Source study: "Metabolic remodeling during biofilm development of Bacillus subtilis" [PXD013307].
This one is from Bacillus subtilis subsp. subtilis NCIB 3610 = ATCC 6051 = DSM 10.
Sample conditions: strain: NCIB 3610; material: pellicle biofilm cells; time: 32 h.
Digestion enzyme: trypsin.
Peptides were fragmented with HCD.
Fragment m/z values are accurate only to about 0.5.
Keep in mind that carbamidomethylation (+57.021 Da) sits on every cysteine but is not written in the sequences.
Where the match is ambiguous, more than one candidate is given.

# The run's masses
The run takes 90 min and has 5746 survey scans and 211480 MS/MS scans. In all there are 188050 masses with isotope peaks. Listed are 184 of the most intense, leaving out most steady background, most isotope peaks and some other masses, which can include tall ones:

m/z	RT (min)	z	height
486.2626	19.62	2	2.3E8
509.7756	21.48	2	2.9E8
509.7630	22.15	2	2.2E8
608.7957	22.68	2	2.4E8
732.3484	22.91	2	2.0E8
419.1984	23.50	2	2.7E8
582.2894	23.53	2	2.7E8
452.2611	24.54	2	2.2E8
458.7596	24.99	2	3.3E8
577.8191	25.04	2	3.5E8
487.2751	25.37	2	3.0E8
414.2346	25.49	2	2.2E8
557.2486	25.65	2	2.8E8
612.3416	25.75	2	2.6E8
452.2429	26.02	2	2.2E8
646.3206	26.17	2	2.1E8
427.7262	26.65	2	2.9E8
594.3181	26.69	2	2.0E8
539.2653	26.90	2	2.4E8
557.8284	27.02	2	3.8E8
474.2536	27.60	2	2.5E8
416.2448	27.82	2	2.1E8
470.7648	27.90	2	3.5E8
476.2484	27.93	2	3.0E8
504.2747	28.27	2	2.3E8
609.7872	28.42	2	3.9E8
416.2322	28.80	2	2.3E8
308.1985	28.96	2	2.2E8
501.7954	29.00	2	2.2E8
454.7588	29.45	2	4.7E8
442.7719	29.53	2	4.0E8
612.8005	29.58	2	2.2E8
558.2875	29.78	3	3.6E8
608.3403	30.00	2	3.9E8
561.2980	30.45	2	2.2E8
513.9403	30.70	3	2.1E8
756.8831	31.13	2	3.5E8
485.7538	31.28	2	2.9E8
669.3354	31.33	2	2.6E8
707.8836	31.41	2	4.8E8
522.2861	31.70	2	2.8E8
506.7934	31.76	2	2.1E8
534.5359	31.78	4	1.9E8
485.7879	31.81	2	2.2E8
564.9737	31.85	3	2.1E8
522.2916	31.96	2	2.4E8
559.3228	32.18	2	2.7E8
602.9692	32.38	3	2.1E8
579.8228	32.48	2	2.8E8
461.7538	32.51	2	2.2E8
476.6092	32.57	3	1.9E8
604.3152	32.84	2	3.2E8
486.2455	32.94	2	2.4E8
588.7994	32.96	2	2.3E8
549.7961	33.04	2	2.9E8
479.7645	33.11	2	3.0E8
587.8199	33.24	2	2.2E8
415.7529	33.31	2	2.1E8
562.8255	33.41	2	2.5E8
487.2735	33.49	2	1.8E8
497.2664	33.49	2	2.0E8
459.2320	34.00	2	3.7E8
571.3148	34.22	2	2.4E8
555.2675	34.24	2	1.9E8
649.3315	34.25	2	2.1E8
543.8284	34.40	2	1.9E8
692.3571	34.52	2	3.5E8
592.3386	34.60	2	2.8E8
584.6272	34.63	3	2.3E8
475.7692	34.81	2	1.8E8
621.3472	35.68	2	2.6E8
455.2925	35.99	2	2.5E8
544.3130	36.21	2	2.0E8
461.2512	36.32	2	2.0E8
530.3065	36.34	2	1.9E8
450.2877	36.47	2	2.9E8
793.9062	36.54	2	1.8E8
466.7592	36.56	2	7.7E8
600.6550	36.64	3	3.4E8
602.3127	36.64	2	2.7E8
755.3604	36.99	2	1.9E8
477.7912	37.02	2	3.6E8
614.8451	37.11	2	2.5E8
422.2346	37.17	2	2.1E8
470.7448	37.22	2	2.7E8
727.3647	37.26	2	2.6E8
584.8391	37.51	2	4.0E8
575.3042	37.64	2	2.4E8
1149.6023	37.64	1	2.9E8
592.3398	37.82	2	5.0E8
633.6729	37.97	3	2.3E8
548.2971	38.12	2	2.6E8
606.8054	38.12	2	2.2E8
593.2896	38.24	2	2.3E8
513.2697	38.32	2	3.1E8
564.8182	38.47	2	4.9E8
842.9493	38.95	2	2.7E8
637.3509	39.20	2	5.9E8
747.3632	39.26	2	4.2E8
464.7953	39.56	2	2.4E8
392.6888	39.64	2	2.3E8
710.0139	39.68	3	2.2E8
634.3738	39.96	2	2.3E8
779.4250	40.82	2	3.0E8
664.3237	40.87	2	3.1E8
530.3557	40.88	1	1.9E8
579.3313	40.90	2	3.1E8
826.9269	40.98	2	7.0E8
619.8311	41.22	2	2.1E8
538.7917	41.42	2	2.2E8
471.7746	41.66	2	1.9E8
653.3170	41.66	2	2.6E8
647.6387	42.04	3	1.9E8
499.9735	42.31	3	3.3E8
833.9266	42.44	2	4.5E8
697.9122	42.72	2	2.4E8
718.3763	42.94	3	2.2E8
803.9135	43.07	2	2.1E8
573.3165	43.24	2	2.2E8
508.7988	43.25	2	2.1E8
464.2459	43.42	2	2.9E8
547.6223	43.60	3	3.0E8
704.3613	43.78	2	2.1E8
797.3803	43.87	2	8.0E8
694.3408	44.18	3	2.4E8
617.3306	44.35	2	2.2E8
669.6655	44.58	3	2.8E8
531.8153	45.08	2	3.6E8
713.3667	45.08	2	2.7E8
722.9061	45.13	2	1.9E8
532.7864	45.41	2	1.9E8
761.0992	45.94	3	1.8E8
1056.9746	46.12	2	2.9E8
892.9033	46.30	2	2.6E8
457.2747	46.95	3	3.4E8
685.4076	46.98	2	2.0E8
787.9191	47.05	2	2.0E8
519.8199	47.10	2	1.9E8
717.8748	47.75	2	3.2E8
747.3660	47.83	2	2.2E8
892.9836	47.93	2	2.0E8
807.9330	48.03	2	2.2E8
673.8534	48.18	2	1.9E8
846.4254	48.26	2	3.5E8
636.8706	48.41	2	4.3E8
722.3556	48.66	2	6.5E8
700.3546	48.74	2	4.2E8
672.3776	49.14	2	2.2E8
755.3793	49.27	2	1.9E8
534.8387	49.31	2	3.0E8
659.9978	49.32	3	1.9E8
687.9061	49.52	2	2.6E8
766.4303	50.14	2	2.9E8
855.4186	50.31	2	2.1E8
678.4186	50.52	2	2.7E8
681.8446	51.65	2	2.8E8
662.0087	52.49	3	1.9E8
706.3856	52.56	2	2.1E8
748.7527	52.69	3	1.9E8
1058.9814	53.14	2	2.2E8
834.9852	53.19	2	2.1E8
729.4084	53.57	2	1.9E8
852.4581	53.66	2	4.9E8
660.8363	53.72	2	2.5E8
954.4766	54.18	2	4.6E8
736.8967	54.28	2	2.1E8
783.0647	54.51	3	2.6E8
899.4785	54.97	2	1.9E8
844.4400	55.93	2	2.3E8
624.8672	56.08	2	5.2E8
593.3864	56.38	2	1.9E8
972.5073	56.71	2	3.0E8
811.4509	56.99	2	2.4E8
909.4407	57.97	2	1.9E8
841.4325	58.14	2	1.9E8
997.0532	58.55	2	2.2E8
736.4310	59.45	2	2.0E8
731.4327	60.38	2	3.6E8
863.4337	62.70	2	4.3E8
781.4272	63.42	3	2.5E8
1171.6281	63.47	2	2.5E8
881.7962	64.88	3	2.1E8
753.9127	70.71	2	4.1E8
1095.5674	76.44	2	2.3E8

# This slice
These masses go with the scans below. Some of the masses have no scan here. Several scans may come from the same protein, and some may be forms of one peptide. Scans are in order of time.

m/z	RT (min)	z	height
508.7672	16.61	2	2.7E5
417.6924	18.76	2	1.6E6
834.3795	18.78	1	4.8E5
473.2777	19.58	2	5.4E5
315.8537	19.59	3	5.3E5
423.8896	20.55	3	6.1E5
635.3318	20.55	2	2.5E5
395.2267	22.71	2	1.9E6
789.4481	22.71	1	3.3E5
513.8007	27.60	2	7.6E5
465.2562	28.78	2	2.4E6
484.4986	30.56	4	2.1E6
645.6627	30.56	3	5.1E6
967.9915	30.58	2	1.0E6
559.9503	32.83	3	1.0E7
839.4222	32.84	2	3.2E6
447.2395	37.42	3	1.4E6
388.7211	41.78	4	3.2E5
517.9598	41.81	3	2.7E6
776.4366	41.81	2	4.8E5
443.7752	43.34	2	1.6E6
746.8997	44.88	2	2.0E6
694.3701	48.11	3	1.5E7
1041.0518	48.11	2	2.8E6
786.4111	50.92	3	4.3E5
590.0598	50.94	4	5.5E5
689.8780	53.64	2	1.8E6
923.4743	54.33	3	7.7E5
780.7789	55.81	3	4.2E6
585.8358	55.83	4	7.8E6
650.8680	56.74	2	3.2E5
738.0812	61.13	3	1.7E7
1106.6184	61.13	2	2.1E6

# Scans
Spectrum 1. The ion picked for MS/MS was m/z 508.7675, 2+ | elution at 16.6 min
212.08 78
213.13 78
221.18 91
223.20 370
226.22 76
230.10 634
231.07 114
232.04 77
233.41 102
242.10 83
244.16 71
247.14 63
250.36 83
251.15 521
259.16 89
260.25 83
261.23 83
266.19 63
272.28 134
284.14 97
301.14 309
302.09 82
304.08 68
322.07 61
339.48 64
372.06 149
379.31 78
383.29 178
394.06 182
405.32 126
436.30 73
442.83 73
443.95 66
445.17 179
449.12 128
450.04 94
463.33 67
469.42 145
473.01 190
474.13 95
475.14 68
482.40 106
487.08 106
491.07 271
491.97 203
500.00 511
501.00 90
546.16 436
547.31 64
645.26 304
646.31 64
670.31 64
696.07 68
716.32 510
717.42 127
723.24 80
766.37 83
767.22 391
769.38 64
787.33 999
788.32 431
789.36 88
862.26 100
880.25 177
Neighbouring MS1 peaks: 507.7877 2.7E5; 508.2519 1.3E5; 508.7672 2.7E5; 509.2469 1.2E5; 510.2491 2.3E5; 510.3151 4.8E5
Peak identities: 212.08 [b2-H2O], 230.10 [b2], 284.14 [b3-NH3], 301.14 [b3], 372.06 [b4], 383.29 [y3], 500.00 [precursor-H2O++], 546.16 [y4], 547.31 [y4 isotope], 645.26 [y5], 646.31 [y5 isotope], 716.32 [y6], 717.42 [y6 isotope], 769.38 [y7-H2O], 787.33 [y7], 788.32 [y7 isotope]
Rank 1: TQAAVYAHR (0.99)
From: Transcriptional regulatory protein LiaR (liaR, O32197)

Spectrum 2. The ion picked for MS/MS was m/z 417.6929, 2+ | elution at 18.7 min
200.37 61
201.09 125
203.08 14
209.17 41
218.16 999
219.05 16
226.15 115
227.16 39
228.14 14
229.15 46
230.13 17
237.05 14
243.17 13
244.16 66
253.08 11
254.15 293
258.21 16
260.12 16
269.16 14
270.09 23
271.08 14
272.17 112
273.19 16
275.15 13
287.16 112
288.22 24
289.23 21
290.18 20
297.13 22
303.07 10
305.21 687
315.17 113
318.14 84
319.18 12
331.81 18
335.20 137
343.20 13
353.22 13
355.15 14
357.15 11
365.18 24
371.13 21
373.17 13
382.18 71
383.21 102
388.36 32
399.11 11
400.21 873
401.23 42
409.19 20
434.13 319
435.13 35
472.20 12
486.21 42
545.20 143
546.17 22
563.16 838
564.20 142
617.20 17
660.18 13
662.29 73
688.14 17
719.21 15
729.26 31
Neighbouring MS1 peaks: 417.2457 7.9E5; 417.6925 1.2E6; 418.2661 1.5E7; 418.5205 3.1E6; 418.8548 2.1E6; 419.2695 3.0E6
Peak identities: 244.16 [a3], 254.15 [b3-H2O], 272.17 [b3], 318.14 [y2-NH3], 335.20 [y2], 383.21 [b4-H2O], 434.13 [y3], 435.13 [y3 isotope], 545.20 [y4-H2O], 563.16 [y4], 564.20 [y4 isotope], 662.29 [y5]
Rank 1: DGVEVCR (0.99)
From: Transcriptional regulatory protein WalR (walR, P37478)

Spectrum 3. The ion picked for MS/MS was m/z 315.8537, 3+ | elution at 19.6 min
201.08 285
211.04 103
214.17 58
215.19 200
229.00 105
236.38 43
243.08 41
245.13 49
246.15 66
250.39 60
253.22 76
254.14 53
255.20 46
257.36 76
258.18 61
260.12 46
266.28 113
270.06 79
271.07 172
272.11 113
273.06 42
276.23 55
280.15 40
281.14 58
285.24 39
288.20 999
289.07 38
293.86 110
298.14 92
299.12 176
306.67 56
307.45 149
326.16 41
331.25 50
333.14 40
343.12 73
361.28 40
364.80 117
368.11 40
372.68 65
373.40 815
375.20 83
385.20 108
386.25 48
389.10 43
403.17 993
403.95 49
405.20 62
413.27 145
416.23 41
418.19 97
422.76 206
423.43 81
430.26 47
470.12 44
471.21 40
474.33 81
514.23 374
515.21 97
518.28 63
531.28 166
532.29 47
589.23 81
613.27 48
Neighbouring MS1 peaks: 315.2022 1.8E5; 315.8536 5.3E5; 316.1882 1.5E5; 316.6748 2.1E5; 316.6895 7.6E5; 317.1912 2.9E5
Peak identities: 201.08 [b2], 211.04 [y5+++], 266.28 [y4++], 288.20 [a3], 298.14 [b3-H2O], 331.25 [y2], 373.40 [y6++], 413.27 [y3-NH3], 422.76 [y7++], 430.26 [y3], 531.28 [y4], 532.29 [y4 isotope]
Rank 1: TVDVTVRR (0.99)
From: Transcriptional regulatory protein WalR (walR, P37478)

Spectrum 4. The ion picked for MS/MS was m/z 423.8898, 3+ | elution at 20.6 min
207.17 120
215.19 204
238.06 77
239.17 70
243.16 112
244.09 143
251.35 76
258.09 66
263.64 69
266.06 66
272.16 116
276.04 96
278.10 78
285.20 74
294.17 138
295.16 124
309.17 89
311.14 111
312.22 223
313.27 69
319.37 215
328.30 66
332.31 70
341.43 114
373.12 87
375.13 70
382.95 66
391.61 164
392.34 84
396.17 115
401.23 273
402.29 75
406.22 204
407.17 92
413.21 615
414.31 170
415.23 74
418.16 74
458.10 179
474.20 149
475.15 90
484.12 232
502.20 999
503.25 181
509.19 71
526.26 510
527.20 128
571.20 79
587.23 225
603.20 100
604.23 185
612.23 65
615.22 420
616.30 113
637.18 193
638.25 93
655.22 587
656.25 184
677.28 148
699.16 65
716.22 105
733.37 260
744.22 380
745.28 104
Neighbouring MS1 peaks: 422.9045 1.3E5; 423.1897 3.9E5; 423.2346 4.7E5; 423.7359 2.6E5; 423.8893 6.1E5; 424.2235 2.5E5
Peak identities: 244.09 [a2], 263.64 [y4++], 272.16 [b2], 294.17 [y2-H2O], 312.22 [y2], 328.30 [y5++], 373.12 [a3 or b6++], 396.17 [y3-NH3], 401.23 [b3], 402.29 [b3 isotope], 413.21 [y3], 414.31 [y3 isotope], 484.12 [b4-H2O], 502.20 [b4], 503.25 [b4 isotope], 526.26 [y4], 527.20 [y4 isotope], 615.22 [b5], 616.30 [b5 isotope], 655.22 [y5], 656.25 [y5 isotope], 744.22 [b6], 745.28 [b6 isotope]
Rank 1: RDETIELTHR (0.99)
From: Transcriptional regulatory protein WalR (walR, P37478)

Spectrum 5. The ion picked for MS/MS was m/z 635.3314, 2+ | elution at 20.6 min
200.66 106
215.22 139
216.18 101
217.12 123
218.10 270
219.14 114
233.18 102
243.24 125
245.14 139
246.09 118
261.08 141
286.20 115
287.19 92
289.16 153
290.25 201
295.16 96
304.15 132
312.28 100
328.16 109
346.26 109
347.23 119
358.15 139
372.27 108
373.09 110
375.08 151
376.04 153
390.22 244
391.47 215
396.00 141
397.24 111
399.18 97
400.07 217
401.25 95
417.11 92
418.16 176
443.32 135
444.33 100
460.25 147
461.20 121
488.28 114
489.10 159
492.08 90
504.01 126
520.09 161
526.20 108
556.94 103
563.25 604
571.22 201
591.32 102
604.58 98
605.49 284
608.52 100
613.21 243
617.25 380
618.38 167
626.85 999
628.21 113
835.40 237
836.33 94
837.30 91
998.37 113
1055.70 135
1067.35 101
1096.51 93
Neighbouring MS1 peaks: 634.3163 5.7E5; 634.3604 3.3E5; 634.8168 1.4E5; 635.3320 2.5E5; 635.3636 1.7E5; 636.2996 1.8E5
Same neutral mass as scan 4, at another charge and at about the same time. Recurring here: scan 4's y2, y4 and y5++.
Peak identities: 295.16 [y2-NH3], 312.28 [y2], 328.16 [y5++], 373.09 [a3], 526.20 [y4], 998.37 [y8]
Rank 1: RDETIELTHR (0.95)
From: Transcriptional regulatory protein WalR (walR, P37478)

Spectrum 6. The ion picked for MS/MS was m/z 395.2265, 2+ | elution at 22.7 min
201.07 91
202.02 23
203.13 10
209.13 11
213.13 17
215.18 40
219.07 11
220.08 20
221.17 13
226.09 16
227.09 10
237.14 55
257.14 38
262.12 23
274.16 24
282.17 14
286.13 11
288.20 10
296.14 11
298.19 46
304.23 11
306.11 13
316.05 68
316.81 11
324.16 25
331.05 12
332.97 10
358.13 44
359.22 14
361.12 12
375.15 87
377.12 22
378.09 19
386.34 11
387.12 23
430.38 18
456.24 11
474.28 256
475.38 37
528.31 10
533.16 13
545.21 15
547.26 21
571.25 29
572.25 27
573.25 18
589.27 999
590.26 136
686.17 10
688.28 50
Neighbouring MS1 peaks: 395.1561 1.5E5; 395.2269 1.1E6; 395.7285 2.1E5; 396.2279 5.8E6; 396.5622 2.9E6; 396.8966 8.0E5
Relative to scan 3, the neutral mass is about 156.10 Da lighter. Recurring here: that scan's b2. Shifted by that mass: scan 3's y3 to 274.16 (y2 here), y4 to 375.15 (y3 here).
Peak identities: 201.07 [b2], 257.14 [y2-NH3], 274.16 [y2], 298.19 [b3-H2O], 316.05 [b3], 358.13 [y3-NH3], 359.22 [y3-NH3 isotope], 375.15 [y3], 474.28 [y4], 475.38 [y4 isotope], 571.25 [y5-H2O], 589.27 [y5], 590.26 [y5 isotope], 688.28 [y6]
Rank 1: TVDVTVR (0.99)
From: Transcriptional regulatory protein WalR (walR, P37478)

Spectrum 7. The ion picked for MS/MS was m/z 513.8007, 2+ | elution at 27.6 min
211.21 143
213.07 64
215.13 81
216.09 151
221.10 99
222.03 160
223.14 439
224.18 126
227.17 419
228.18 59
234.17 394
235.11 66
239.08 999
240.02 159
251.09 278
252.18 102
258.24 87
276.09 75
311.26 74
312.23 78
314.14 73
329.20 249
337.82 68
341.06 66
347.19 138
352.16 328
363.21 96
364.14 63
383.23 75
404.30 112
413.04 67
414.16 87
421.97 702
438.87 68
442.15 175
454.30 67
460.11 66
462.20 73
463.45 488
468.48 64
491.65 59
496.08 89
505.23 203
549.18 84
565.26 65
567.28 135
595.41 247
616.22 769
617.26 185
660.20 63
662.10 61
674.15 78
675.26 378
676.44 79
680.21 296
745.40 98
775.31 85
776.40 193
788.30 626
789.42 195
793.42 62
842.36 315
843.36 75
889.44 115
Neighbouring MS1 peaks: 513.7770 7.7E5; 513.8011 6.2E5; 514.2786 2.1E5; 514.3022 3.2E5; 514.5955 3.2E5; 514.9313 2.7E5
Peak identities: 211.21 [a2], 216.09 [y2-H2O], 221.10 [b2-H2O], 227.17 [b4++], 234.17 [y2], 239.08 [b2], 329.20 [y3-H2O or y6-H2O++], 347.19 [y3], 352.16 [b3], 463.45 [y8++], 549.18 [b5-H2O], 567.28 [b5], 675.26 [y6], 676.44 [y6 isotope], 680.21 [b6], 775.31 [b7-H2O], 776.40 [b7-NH3], 788.30 [y7], 789.42 [y7 isotope], 793.42 [b7]
Rank 1: THITNILSK (0.99)
From: Transcriptional regulatory protein LiaR (liaR, O32197)

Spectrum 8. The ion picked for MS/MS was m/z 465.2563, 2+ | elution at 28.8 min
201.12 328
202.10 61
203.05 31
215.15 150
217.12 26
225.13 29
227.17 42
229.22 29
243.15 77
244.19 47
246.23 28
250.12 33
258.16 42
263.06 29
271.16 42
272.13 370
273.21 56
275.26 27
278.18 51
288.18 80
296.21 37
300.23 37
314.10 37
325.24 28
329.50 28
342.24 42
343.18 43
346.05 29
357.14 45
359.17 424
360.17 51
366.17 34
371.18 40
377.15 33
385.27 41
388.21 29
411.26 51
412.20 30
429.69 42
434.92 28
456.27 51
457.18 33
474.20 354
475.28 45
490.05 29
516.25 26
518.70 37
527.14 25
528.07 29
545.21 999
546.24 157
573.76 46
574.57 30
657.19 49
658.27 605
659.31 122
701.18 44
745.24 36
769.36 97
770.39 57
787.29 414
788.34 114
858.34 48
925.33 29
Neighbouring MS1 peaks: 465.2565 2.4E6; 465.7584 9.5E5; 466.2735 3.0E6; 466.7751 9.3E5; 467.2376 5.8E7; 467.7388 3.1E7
Peak identities: 271.16 [y2-NH3], 272.13 [b3], 288.18 [y2], 342.24 [y3-NH3], 359.17 [y3], 360.17 [y3 isotope], 474.20 [y4], 475.28 [y4 isotope], 527.14 [y5-H2O], 545.21 [y5], 546.24 [y5 isotope], 658.27 [y6], 659.31 [y6 isotope], 769.36 [y7-H2O], 787.29 [y7], 788.34 [y7 isotope], 858.34 [y8]
Rank 1: AAEIADAIR (0.99)
From: Transcriptional regulatory protein LiaR (liaR, O32197)

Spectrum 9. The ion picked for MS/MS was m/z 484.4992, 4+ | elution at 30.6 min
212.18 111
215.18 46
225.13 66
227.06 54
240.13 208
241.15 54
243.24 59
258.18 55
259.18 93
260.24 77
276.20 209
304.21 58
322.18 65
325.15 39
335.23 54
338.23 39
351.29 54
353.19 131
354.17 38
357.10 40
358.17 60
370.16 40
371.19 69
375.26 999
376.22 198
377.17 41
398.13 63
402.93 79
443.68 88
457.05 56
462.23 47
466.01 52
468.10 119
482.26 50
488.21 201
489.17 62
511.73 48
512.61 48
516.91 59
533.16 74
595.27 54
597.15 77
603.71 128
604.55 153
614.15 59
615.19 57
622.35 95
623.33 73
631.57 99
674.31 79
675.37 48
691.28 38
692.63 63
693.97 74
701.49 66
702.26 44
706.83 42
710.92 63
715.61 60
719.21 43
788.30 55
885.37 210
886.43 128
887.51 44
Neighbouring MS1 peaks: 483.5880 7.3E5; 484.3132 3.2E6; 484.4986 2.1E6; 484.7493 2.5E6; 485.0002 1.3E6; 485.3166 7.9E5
Peak identities: 240.13 [b2-H2O], 259.18 [y2-NH3], 276.20 [y2], 353.19 [b3-H2O], 371.19 [b3], 375.26 [y3], 376.22 [y3 isotope], 443.68 [y7++], 488.21 [y4], 489.17 [y4 isotope], 511.73 [y8++], 603.71 [y10++], 622.35 [b11-H2O++], 631.57 [b11++], 674.31 [y5], 788.30 [y6], 885.37 [y7], 886.43 [y7 isotope]
Rank 1: EKIEDNPSHPNWIVTR (0.99)
From: Transcriptional regulatory protein WalR (walR, P37478)

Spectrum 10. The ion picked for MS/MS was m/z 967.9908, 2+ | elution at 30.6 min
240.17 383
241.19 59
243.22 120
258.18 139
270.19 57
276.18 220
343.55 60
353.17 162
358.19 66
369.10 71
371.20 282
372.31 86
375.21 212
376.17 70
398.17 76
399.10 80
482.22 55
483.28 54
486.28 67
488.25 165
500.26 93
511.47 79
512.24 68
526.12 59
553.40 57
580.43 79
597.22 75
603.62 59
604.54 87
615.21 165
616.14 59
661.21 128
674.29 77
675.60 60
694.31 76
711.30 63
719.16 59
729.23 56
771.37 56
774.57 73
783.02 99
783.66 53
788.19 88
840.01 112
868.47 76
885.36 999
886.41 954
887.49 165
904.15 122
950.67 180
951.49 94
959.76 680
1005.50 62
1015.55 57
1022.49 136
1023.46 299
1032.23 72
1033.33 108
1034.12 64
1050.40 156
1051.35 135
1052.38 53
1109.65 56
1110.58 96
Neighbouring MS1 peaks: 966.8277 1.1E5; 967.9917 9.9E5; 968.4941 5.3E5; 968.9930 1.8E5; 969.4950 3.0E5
The same neutral mass as scan 9, in a different charge state and at about the same time. Recurring here: that scan's b3, y2, y3, y4, y5 and y7.
Peak identities: 240.17 [b2-H2O], 258.18 [b2], 276.18 [y2], 353.17 [b3-H2O], 358.19 [y3-NH3], 371.20 [b3], 372.31 [b3 isotope], 375.21 [y3], 376.17 [y3 isotope], 482.22 [b4-H2O], 488.25 [y4], 500.26 [b4], 597.22 [b5-H2O], 615.21 [b5], 616.14 [b5 isotope], 674.29 [y5], 711.30 [b6-H2O], 729.23 [b6], 771.37 [y6-NH3], 783.02 [y13++], 868.47 [y7-NH3], 885.36 [y7], 959.76 [precursor-NH3++], 1005.50 [y8-NH3], 1022.49 [y8], 1033.33 [b9-NH3], 1050.40 [b9], 1109.65 [y9]
Rank 1: EKIEDNPSHPNWIVTR (0.99)
From: Transcriptional regulatory protein WalR (walR, P37478)

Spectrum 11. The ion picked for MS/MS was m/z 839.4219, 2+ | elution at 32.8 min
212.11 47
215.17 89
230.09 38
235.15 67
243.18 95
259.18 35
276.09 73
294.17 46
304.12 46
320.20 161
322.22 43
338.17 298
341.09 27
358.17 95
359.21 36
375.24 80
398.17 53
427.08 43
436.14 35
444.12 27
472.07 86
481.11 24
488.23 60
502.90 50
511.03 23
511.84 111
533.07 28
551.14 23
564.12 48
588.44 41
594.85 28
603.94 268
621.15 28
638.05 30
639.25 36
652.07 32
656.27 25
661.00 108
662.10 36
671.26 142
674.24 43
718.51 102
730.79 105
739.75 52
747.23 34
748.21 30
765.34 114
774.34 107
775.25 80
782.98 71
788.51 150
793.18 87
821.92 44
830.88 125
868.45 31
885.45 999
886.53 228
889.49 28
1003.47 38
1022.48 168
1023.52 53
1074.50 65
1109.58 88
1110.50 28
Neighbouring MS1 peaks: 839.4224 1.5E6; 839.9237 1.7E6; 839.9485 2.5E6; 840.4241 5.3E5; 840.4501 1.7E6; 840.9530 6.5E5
Relative to scan 10, the neutral mass is about 257.14 Da lighter. Shared peaks include that scan's y2, y3, y4, y5, y7, y8, y9 and y13++. Shifted by that mass: that scan's b4 to 243.18 (b2 here), b5 to 358.17 (b3 here), b6 to 472.07 (b4 here), b9 to 793.18 (b7 here).
Peak identities: 215.17 [a2], 243.18 [b2], 259.18 [y2-NH3], 276.09 [y2], 358.17 [b3], 375.24 [y3], 444.12 [a4], 472.07 [b4], 488.23 [y4], 511.84 [y8++], 551.14 [b5-H2O], 603.94 [y10++], 639.25 [b6-NH3], 661.00 [y11++], 674.24 [y5], 718.51 [y12++], 765.34 [a7], 782.98 [y13++], 788.51 [y6], 793.18 [b7], 868.45 [y7-NH3], 885.45 [y7], 886.53 [y7 isotope], 1022.48 [y8], 1023.52 [y8 isotope], 1109.58 [y9], 1110.50 [y9 isotope]
Rank 1: IEDNPSHPNWIVTR (0.99)
From: Transcriptional regulatory protein WalR (walR, P37478)

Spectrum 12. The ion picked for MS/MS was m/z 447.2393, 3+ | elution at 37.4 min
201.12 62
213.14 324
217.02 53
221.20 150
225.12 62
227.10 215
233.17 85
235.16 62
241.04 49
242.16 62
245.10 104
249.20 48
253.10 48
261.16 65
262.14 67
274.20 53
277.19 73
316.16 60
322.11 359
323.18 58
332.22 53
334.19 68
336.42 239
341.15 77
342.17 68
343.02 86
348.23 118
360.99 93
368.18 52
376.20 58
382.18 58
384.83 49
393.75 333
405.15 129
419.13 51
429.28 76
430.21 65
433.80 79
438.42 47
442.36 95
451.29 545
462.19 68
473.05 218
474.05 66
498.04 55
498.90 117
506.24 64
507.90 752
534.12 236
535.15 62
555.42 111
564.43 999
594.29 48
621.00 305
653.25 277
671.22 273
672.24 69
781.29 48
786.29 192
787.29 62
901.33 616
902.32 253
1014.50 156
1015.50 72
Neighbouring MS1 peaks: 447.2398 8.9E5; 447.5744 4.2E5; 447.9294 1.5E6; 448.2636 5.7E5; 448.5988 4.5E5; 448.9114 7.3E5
Peak identities: 213.14 [b2], 274.20 [y2], 336.42 [y5++], 393.75 [y6++], 405.15 [y3], 442.36 [y7-H2O++], 451.29 [y7++], 498.90 [y8-H2O++], 507.90 [y8++], 534.12 [y4], 535.15 [y4 isotope], 555.42 [y9-H2O++], 564.43 [y9++], 621.00 [y10++], 653.25 [y5-H2O], 671.22 [y5], 672.24 [y5 isotope], 786.29 [y6], 787.29 [y6 isotope], 901.33 [y7], 902.32 [y7 isotope], 1014.50 [y8], 1015.50 [y8 isotope]
Rank 1: VLLIDDHEMVR (0.99)
From: Transcriptional regulatory protein LiaR (liaR, O32197)

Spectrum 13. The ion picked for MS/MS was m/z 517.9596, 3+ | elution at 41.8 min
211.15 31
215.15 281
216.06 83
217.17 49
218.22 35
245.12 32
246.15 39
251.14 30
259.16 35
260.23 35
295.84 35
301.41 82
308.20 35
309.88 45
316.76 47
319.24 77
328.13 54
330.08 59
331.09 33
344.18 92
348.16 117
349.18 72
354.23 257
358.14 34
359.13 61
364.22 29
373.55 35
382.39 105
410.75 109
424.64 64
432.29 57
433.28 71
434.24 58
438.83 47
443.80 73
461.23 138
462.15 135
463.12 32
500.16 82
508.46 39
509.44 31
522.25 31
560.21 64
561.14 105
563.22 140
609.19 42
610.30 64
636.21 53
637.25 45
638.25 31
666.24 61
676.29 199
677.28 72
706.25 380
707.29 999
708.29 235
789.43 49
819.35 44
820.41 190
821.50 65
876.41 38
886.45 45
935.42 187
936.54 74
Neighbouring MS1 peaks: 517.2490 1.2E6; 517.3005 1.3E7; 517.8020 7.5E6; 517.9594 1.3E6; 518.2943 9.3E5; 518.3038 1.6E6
Peak identities: 319.24 [y3], 382.39 [b6++], 432.29 [y4], 438.83 [b7++], 443.80 [y8++], 561.14 [b9++], 563.22 [y5], 666.24 [b5], 676.29 [y6], 677.28 [y6 isotope], 789.43 [y7], 876.41 [b7], 886.45 [y8]
Rank 1: KKYDMPIIMLTAK (0.99)
From: Transcriptional regulatory protein WalR (walR, P37478)

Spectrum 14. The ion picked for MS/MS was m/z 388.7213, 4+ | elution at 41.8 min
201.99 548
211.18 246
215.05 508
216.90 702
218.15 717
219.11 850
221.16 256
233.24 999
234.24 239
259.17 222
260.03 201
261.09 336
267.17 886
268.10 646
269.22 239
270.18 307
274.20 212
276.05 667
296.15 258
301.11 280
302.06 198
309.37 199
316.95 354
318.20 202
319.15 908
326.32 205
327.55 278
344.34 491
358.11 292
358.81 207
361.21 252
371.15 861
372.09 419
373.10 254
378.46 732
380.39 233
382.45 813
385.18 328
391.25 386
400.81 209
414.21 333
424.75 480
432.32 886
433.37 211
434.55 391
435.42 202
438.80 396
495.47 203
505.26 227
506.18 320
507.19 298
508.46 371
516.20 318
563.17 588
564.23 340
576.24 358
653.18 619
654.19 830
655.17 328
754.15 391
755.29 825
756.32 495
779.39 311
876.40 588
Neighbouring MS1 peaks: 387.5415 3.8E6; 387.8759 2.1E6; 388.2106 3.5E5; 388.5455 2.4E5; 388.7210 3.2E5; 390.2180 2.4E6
The same neutral mass as scan 13, at another charge and at about the same time. Recurring here: scan 13's b6++, b7, b7++, y3, y4 and y5.
Peak identities: 218.15 [y2], 301.11 [y3-H2O], 319.15 [y3], 382.45 [b6++], 432.32 [y4], 433.37 [y4 isotope], 438.80 [b7++], 495.47 [b8++], 563.17 [y5], 876.40 [b7]
Rank 1: KKYDMPIIMLTAK (0.99)
From: Transcriptional regulatory protein WalR (walR, P37478)

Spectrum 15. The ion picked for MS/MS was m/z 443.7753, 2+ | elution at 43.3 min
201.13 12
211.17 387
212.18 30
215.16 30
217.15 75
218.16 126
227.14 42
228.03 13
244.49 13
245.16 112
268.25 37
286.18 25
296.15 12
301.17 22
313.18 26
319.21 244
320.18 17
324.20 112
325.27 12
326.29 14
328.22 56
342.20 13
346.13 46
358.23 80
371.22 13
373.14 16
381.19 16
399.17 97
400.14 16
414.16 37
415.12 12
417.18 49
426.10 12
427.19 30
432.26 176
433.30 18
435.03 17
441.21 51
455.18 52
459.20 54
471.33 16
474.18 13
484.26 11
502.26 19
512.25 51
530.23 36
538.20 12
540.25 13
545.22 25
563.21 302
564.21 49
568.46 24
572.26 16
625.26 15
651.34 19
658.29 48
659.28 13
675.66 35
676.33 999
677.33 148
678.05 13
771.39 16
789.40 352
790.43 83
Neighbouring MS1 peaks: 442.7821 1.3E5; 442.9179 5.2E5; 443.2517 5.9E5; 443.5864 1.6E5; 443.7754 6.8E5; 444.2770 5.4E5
Peak identities: 211.17 [b2], 218.16 [y2], 301.17 [y3-H2O], 319.21 [y3], 324.20 [b3], 414.16 [y4-H2O], 415.12 [y4-H2O isotope], 432.26 [y4], 433.30 [y4 isotope], 455.18 [b4], 545.22 [y5-H2O], 563.21 [y5], 564.21 [y5 isotope], 568.46 [b5], 658.29 [y6-H2O], 659.28 [y6-H2O isotope], 676.33 [y6], 677.33 [y6 isotope], 789.40 [y7], 790.43 [y7 isotope]
Rank 1: PIIMLTAK (0.50) or PILMLTAK (0.50)
From: Transcriptional regulatory protein WalR (walR, P37478) (or a close relative)

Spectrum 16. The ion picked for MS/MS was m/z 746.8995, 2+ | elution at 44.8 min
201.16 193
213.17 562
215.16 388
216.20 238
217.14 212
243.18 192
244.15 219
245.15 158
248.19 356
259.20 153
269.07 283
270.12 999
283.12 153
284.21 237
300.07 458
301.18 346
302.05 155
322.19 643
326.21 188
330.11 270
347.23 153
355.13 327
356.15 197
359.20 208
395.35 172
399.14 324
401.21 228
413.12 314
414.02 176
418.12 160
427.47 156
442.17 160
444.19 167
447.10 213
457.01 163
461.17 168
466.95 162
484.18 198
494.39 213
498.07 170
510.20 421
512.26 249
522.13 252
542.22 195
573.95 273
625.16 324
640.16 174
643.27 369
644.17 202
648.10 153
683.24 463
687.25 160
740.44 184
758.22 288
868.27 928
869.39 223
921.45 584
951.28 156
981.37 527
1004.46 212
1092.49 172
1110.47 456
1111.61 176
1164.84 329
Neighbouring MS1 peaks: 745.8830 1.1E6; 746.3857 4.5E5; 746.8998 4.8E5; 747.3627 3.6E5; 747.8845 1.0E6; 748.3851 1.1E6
Peak identities: 213.17 [b2], 248.19 [y2], 270.12 [b3], 330.11 [y3-NH3], 347.23 [y3], 355.13 [a4], 484.18 [a5], 510.20 [y4], 512.26 [b5], 625.16 [y5], 868.27 [y8], 869.39 [y8 isotope], 981.37 [y9], 1110.47 [y10], 1111.61 [y10 isotope]
Rank 1: VIGLEIGADDYVTK (0.99)
From: Transcriptional regulatory protein WalR (walR, P37478)

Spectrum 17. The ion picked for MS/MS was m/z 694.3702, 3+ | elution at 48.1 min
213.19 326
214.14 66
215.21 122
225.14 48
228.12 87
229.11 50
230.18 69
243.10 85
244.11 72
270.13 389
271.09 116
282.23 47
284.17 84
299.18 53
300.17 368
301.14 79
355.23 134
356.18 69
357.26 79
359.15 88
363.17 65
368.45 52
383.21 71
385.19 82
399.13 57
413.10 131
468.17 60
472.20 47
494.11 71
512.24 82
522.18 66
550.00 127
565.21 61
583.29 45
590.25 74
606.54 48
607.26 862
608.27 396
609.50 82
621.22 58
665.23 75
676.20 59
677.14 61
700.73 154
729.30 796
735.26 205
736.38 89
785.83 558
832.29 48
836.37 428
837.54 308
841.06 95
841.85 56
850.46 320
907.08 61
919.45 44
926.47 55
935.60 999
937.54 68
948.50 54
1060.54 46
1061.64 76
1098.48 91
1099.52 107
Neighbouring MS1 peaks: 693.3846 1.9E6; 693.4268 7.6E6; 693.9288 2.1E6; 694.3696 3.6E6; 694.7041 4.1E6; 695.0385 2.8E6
Relative to scan 16, the neutral mass is about 588.30 Da heavier. Shared peaks include scan 16's b2, b3 and b5. Moved by the same mass: that scan's y2 to 836.37 (y7 here), y3 to 935.60 (y8 here), y4 to 1098.48 (y9 here).
Peak identities: 213.19 [b2], 270.13 [b3], 355.23 [a4], 363.17 [y3], 383.21 [b4], 468.17 [y8++], 512.24 [b5], 550.00 [y9++], 590.25 [y5-NH3], 607.26 [y5], 608.27 [y5 isotope], 700.73 [y12++], 729.30 [y13++], 735.26 [y6], 736.38 [y6 isotope], 785.83 [y14++], 836.37 [y7], 841.06 [y15-H2O++], 935.60 [y8], 1098.48 [y9]
Rank 1: VIGLEIGADDYVTKPFSTR (0.99)
From: Transcriptional regulatory protein WalR (walR, P37478)

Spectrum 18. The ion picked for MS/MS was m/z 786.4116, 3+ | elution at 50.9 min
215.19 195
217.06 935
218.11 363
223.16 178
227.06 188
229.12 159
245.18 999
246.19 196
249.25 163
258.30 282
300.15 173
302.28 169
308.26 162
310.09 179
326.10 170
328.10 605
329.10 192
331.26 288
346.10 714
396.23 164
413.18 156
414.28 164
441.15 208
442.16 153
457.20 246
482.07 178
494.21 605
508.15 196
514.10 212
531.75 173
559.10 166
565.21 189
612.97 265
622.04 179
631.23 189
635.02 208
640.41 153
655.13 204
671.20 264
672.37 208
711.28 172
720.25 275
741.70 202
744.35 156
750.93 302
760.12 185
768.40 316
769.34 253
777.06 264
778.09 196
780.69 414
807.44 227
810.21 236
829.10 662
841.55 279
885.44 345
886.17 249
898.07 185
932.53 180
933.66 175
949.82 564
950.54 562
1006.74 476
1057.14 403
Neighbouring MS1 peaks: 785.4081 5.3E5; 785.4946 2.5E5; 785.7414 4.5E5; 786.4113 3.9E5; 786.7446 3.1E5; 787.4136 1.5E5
Peak identities: 217.06 [a2], 218.11 [y2], 227.06 [b2-H2O], 245.18 [b2], 328.10 [b3-H2O], 331.26 [y3], 346.10 [b3], 441.15 [b4-H2O], 494.21 [y4], 612.97 [b10++], 631.23 [y5], 744.35 [y6], 750.93 [b12++], 780.69 [precursor-H2O+++], 807.44 [b13++], 829.10 [y13++], 885.44 [y14++], 932.53 [b15++], 949.82 [y15++], 1006.74 [y16++], 1057.14 [y17++]
Rank 1: DETIELTHREFELLHYLAK (0.99)
From: Transcriptional regulatory protein WalR (walR, P37478)

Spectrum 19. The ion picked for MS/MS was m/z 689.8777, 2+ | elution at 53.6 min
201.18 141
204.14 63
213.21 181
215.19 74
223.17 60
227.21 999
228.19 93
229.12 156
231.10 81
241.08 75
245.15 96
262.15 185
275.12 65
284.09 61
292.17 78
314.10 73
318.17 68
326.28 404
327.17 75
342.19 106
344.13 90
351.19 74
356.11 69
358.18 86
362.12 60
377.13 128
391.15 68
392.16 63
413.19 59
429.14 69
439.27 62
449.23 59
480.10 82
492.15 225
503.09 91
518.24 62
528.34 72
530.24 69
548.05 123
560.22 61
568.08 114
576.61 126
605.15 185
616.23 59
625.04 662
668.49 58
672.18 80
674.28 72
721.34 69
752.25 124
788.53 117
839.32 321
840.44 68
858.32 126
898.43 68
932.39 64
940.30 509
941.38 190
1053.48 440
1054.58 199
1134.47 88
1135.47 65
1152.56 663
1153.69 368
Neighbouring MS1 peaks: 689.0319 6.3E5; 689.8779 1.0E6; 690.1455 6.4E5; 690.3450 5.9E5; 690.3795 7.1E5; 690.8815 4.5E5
Peak identities: 227.21 [b2], 245.15 [y2-NH3], 262.15 [y2], 326.28 [b3], 377.13 [y3], 439.27 [b4], 492.15 [y4], 518.24 [y9-H2O++], 605.15 [y5], 752.25 [y6], 839.32 [y7], 840.44 [y7 isotope], 940.30 [y8], 941.38 [y8 isotope], 1053.48 [y9], 1054.58 [y9 isotope], 1134.47 [y10-H2O], 1152.56 [y10], 1153.69 [y10 isotope]
Rank 1: IIVLTSFIDDDK (0.99)
From: Transcriptional regulatory protein LiaR (liaR, O32197)

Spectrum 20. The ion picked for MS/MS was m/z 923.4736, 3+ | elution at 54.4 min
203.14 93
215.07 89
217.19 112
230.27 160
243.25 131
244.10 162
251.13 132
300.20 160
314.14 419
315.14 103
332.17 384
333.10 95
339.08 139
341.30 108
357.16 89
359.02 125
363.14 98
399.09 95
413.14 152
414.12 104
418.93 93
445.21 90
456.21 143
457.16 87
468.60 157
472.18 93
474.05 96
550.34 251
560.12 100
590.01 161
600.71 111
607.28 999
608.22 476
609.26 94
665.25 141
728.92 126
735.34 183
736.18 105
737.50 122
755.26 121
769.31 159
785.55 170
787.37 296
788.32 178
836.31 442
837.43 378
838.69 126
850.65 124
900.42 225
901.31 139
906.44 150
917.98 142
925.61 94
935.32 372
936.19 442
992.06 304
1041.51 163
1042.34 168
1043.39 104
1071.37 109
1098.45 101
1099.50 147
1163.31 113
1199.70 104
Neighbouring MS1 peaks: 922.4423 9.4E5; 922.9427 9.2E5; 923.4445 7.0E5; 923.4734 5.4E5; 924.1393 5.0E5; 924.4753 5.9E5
Against scan 17, this peptide measures about 687.31 Da heavier. The peaks in common include scan 17's y3, y5, y6, y9, y13++ and y14++. Moved by the same mass: that scan's b2 to 900.42 (b8 here), b5 to 1199.70 (b11 here).
Peak identities: 203.14 [b2], 314.14 [b3-H2O], 332.17 [b3], 363.14 [y3], 418.93 [y7++], 445.21 [b4], 560.12 [b5], 607.28 [y5], 608.22 [y5 isotope], 728.92 [y13++], 735.34 [y6], 736.18 [y6 isotope], 769.31 [b7-H2O or b15-H2O++], 785.55 [y14++], 787.37 [b7], 788.32 [b7 isotope], 836.31 [y7 or b16++], 900.42 [b8], 901.31 [b8 isotope], 906.44 [y16++], 935.32 [y17++ or y8], 1041.51 [y19++], 1098.45 [y9], 1199.70 [b11]
Rank 1: DSEIDKVIGLEIGADDYVTKPFSTR (0.99)
From: Transcriptional regulatory protein WalR (walR, P37478)

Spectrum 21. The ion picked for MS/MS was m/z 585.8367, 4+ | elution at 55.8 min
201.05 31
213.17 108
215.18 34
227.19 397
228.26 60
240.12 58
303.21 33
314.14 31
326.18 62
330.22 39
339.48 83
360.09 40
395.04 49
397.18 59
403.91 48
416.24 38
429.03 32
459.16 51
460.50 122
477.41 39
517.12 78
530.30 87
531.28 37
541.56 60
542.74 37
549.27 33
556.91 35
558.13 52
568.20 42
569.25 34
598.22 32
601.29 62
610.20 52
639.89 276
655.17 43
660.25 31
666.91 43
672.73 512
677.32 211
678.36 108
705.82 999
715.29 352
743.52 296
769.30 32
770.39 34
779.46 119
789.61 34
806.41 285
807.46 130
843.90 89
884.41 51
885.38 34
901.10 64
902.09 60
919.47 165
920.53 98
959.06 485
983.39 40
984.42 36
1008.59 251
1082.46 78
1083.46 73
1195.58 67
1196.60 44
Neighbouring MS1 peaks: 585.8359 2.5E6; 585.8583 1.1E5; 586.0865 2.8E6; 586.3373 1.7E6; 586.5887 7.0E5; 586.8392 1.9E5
Peak identities: 213.17 [b4++], 227.19 [b2], 303.21 [y2], 326.18 [b3], 339.48 [y5++], 416.24 [y3], 460.50 [y7++], 530.30 [y4], 531.28 [y4 isotope], 672.73 [y17+++], 677.32 [y5], 678.36 [y5 isotope], 705.82 [y18+++ or y12-H2O++], 715.29 [y12++], 779.46 [y13++], 806.41 [y6], 807.46 [y6 isotope], 843.90 [y14++], 901.10 [y15++], 919.47 [y7], 920.53 [y7 isotope]
Rank 1: ILVVDDEKPIADILEFNLRK (0.99)
From: Transcriptional regulatory protein WalR (walR, P37478)

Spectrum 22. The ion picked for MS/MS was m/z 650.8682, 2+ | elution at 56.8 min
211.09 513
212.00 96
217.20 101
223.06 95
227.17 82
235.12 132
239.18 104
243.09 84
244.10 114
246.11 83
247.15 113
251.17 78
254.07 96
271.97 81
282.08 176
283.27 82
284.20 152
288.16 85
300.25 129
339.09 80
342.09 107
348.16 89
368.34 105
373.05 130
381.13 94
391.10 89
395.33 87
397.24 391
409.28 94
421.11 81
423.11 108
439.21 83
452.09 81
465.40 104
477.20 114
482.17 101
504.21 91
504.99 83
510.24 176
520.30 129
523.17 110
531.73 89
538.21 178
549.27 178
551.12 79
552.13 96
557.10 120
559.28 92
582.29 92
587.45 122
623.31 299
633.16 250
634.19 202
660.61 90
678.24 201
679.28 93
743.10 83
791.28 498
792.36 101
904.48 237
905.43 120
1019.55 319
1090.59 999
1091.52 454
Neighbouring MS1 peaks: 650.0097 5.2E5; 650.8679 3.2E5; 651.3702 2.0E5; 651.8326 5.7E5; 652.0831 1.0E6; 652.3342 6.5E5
Peak identities: 211.09 [b2], 254.07 [a3], 282.08 [b3], 288.16 [y2], 397.24 [b4], 510.24 [b5], 549.27 [y4], 623.31 [b6], 678.24 [y5], 679.28 [y5 isotope], 791.28 [y6], 792.36 [y6 isotope], 904.48 [y7], 905.43 [y7 isotope], 1019.55 [y8], 1090.59 [y9], 1091.52 [y9 isotope]
Rank 1: PIADILEFNLR (0.99)
From: Transcriptional regulatory protein WalR (walR, P37478)

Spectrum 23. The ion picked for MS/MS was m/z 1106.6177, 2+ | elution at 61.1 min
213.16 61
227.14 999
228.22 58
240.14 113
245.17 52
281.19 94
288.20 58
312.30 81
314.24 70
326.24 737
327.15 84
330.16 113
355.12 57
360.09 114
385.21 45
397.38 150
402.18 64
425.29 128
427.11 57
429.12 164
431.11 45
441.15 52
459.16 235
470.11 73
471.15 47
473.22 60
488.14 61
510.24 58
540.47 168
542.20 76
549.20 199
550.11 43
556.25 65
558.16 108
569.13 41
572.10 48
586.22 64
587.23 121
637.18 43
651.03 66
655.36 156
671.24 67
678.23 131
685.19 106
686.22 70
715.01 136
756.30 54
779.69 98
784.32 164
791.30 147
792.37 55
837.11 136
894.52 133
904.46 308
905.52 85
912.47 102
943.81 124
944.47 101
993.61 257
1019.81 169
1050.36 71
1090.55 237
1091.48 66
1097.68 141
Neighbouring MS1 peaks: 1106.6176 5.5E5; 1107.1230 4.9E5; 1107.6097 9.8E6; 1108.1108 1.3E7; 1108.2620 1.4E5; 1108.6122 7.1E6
Against scan 21, this peptide measures about 128.10 Da lighter. The peaks in common include that scan's b2 and b3. Shifted by that mass: that scan's y3 to 288.20 (y2 here), y4 to 402.18 (y3 here), y5 to 549.20 (y4 here), y6 to 678.23 (y5 here), y7 to 791.30 (y6 here).
Peak identities: 227.14 [b2], 288.20 [y2], 326.24 [b3], 385.21 [y3-NH3], 397.38 [a4], 402.18 [y3], 425.29 [b4], 549.20 [y4], 550.11 [y4 isotope], 651.03 [y11++], 655.36 [b6], 678.23 [y5], 715.01 [y12++], 756.30 [a7], 779.69 [y13++], 784.32 [b7], 791.30 [y6], 792.37 [y6 isotope], 837.11 [y14++], 894.52 [b8-H2O or y15++], 904.46 [y7], 905.52 [y7 isotope], 912.47 [b8], 944.47 [y16++], 993.61 [y17++], 1090.55 [y9], 1091.48 [y9 isotope], 1097.68 [precursor-H2O++]
Rank 1: ILVVDDEKPIADILEFNLR (0.99)
From: Transcriptional regulatory protein WalR (walR, P37478)

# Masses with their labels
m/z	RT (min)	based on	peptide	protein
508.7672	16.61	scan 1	TQAAVYAHR	liaR
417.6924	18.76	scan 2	DGVEVCR	walR
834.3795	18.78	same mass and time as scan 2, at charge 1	DGVEVCR	walR
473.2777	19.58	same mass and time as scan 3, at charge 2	TVDVTVRR	walR
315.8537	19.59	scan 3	TVDVTVRR	walR
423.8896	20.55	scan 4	RDETIELTHR	walR
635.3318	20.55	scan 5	RDETIELTHR	walR
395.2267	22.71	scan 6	TVDVTVR	walR
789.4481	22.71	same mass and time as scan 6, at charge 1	TVDVTVR	walR
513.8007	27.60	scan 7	THITNILSK	liaR
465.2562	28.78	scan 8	AAEIADAIR	liaR
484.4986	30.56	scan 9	EKIEDNPSHPNWIVTR	walR
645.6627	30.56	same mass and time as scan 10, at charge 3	EKIEDNPSHPNWIVTR	walR
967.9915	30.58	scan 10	EKIEDNPSHPNWIVTR	walR
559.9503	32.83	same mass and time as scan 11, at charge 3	IEDNPSHPNWIVTR	walR
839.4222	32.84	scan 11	IEDNPSHPNWIVTR	walR
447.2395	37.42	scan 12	VLLIDDHEMVR	liaR
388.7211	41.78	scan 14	KKYDMPIIMLTAK	walR
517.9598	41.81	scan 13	KKYDMPIIMLTAK	walR
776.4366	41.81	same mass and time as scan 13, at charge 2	KKYDMPIIMLTAK	walR
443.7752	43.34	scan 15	PIIMLTAK (I or L uncertain)	walR (or a close relative)
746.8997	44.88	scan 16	VIGLEIGADDYVTK	walR
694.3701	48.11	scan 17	VIGLEIGADDYVTKPFSTR	walR
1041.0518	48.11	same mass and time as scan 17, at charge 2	VIGLEIGADDYVTKPFSTR	walR
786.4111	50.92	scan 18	DETIELTHREFELLHYLAK	walR
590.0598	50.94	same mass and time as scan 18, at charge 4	DETIELTHREFELLHYLAK	walR
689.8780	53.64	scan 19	IIVLTSFIDDDK	liaR
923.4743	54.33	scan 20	DSEIDKVIGLEIGADDYVTKPFSTR	walR
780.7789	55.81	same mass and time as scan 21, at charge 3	ILVVDDEKPIADILEFNLRK	walR
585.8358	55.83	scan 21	ILVVDDEKPIADILEFNLRK	walR
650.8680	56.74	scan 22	PIADILEFNLR	walR
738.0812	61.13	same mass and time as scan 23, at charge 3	ILVVDDEKPIADILEFNLR	walR
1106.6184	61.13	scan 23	ILVVDDEKPIADILEFNLR	walR

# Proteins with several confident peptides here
- Scans 1, 7, 8, 12 and 19: 5 peptides of Transcriptional regulatory protein LiaR (liaR, O32197). These scans cover residues 4-14, 78-89, 108-116, 183-191 and 198-206 of its 211 residues.
- Scans 2, 3, 4, 5, 6, 9, 10, 11, 13, 14, 15, 16, 17, 18, 20, 21, 22 and 23: 15 peptides of Transcriptional regulatory protein WalR (walR, P37478). These scans cover residues 5-24, 60-66, 70-107, 152-171, 197-204 and 207-222 of its 235 residues. 1 of the peptides could also come from a close relative.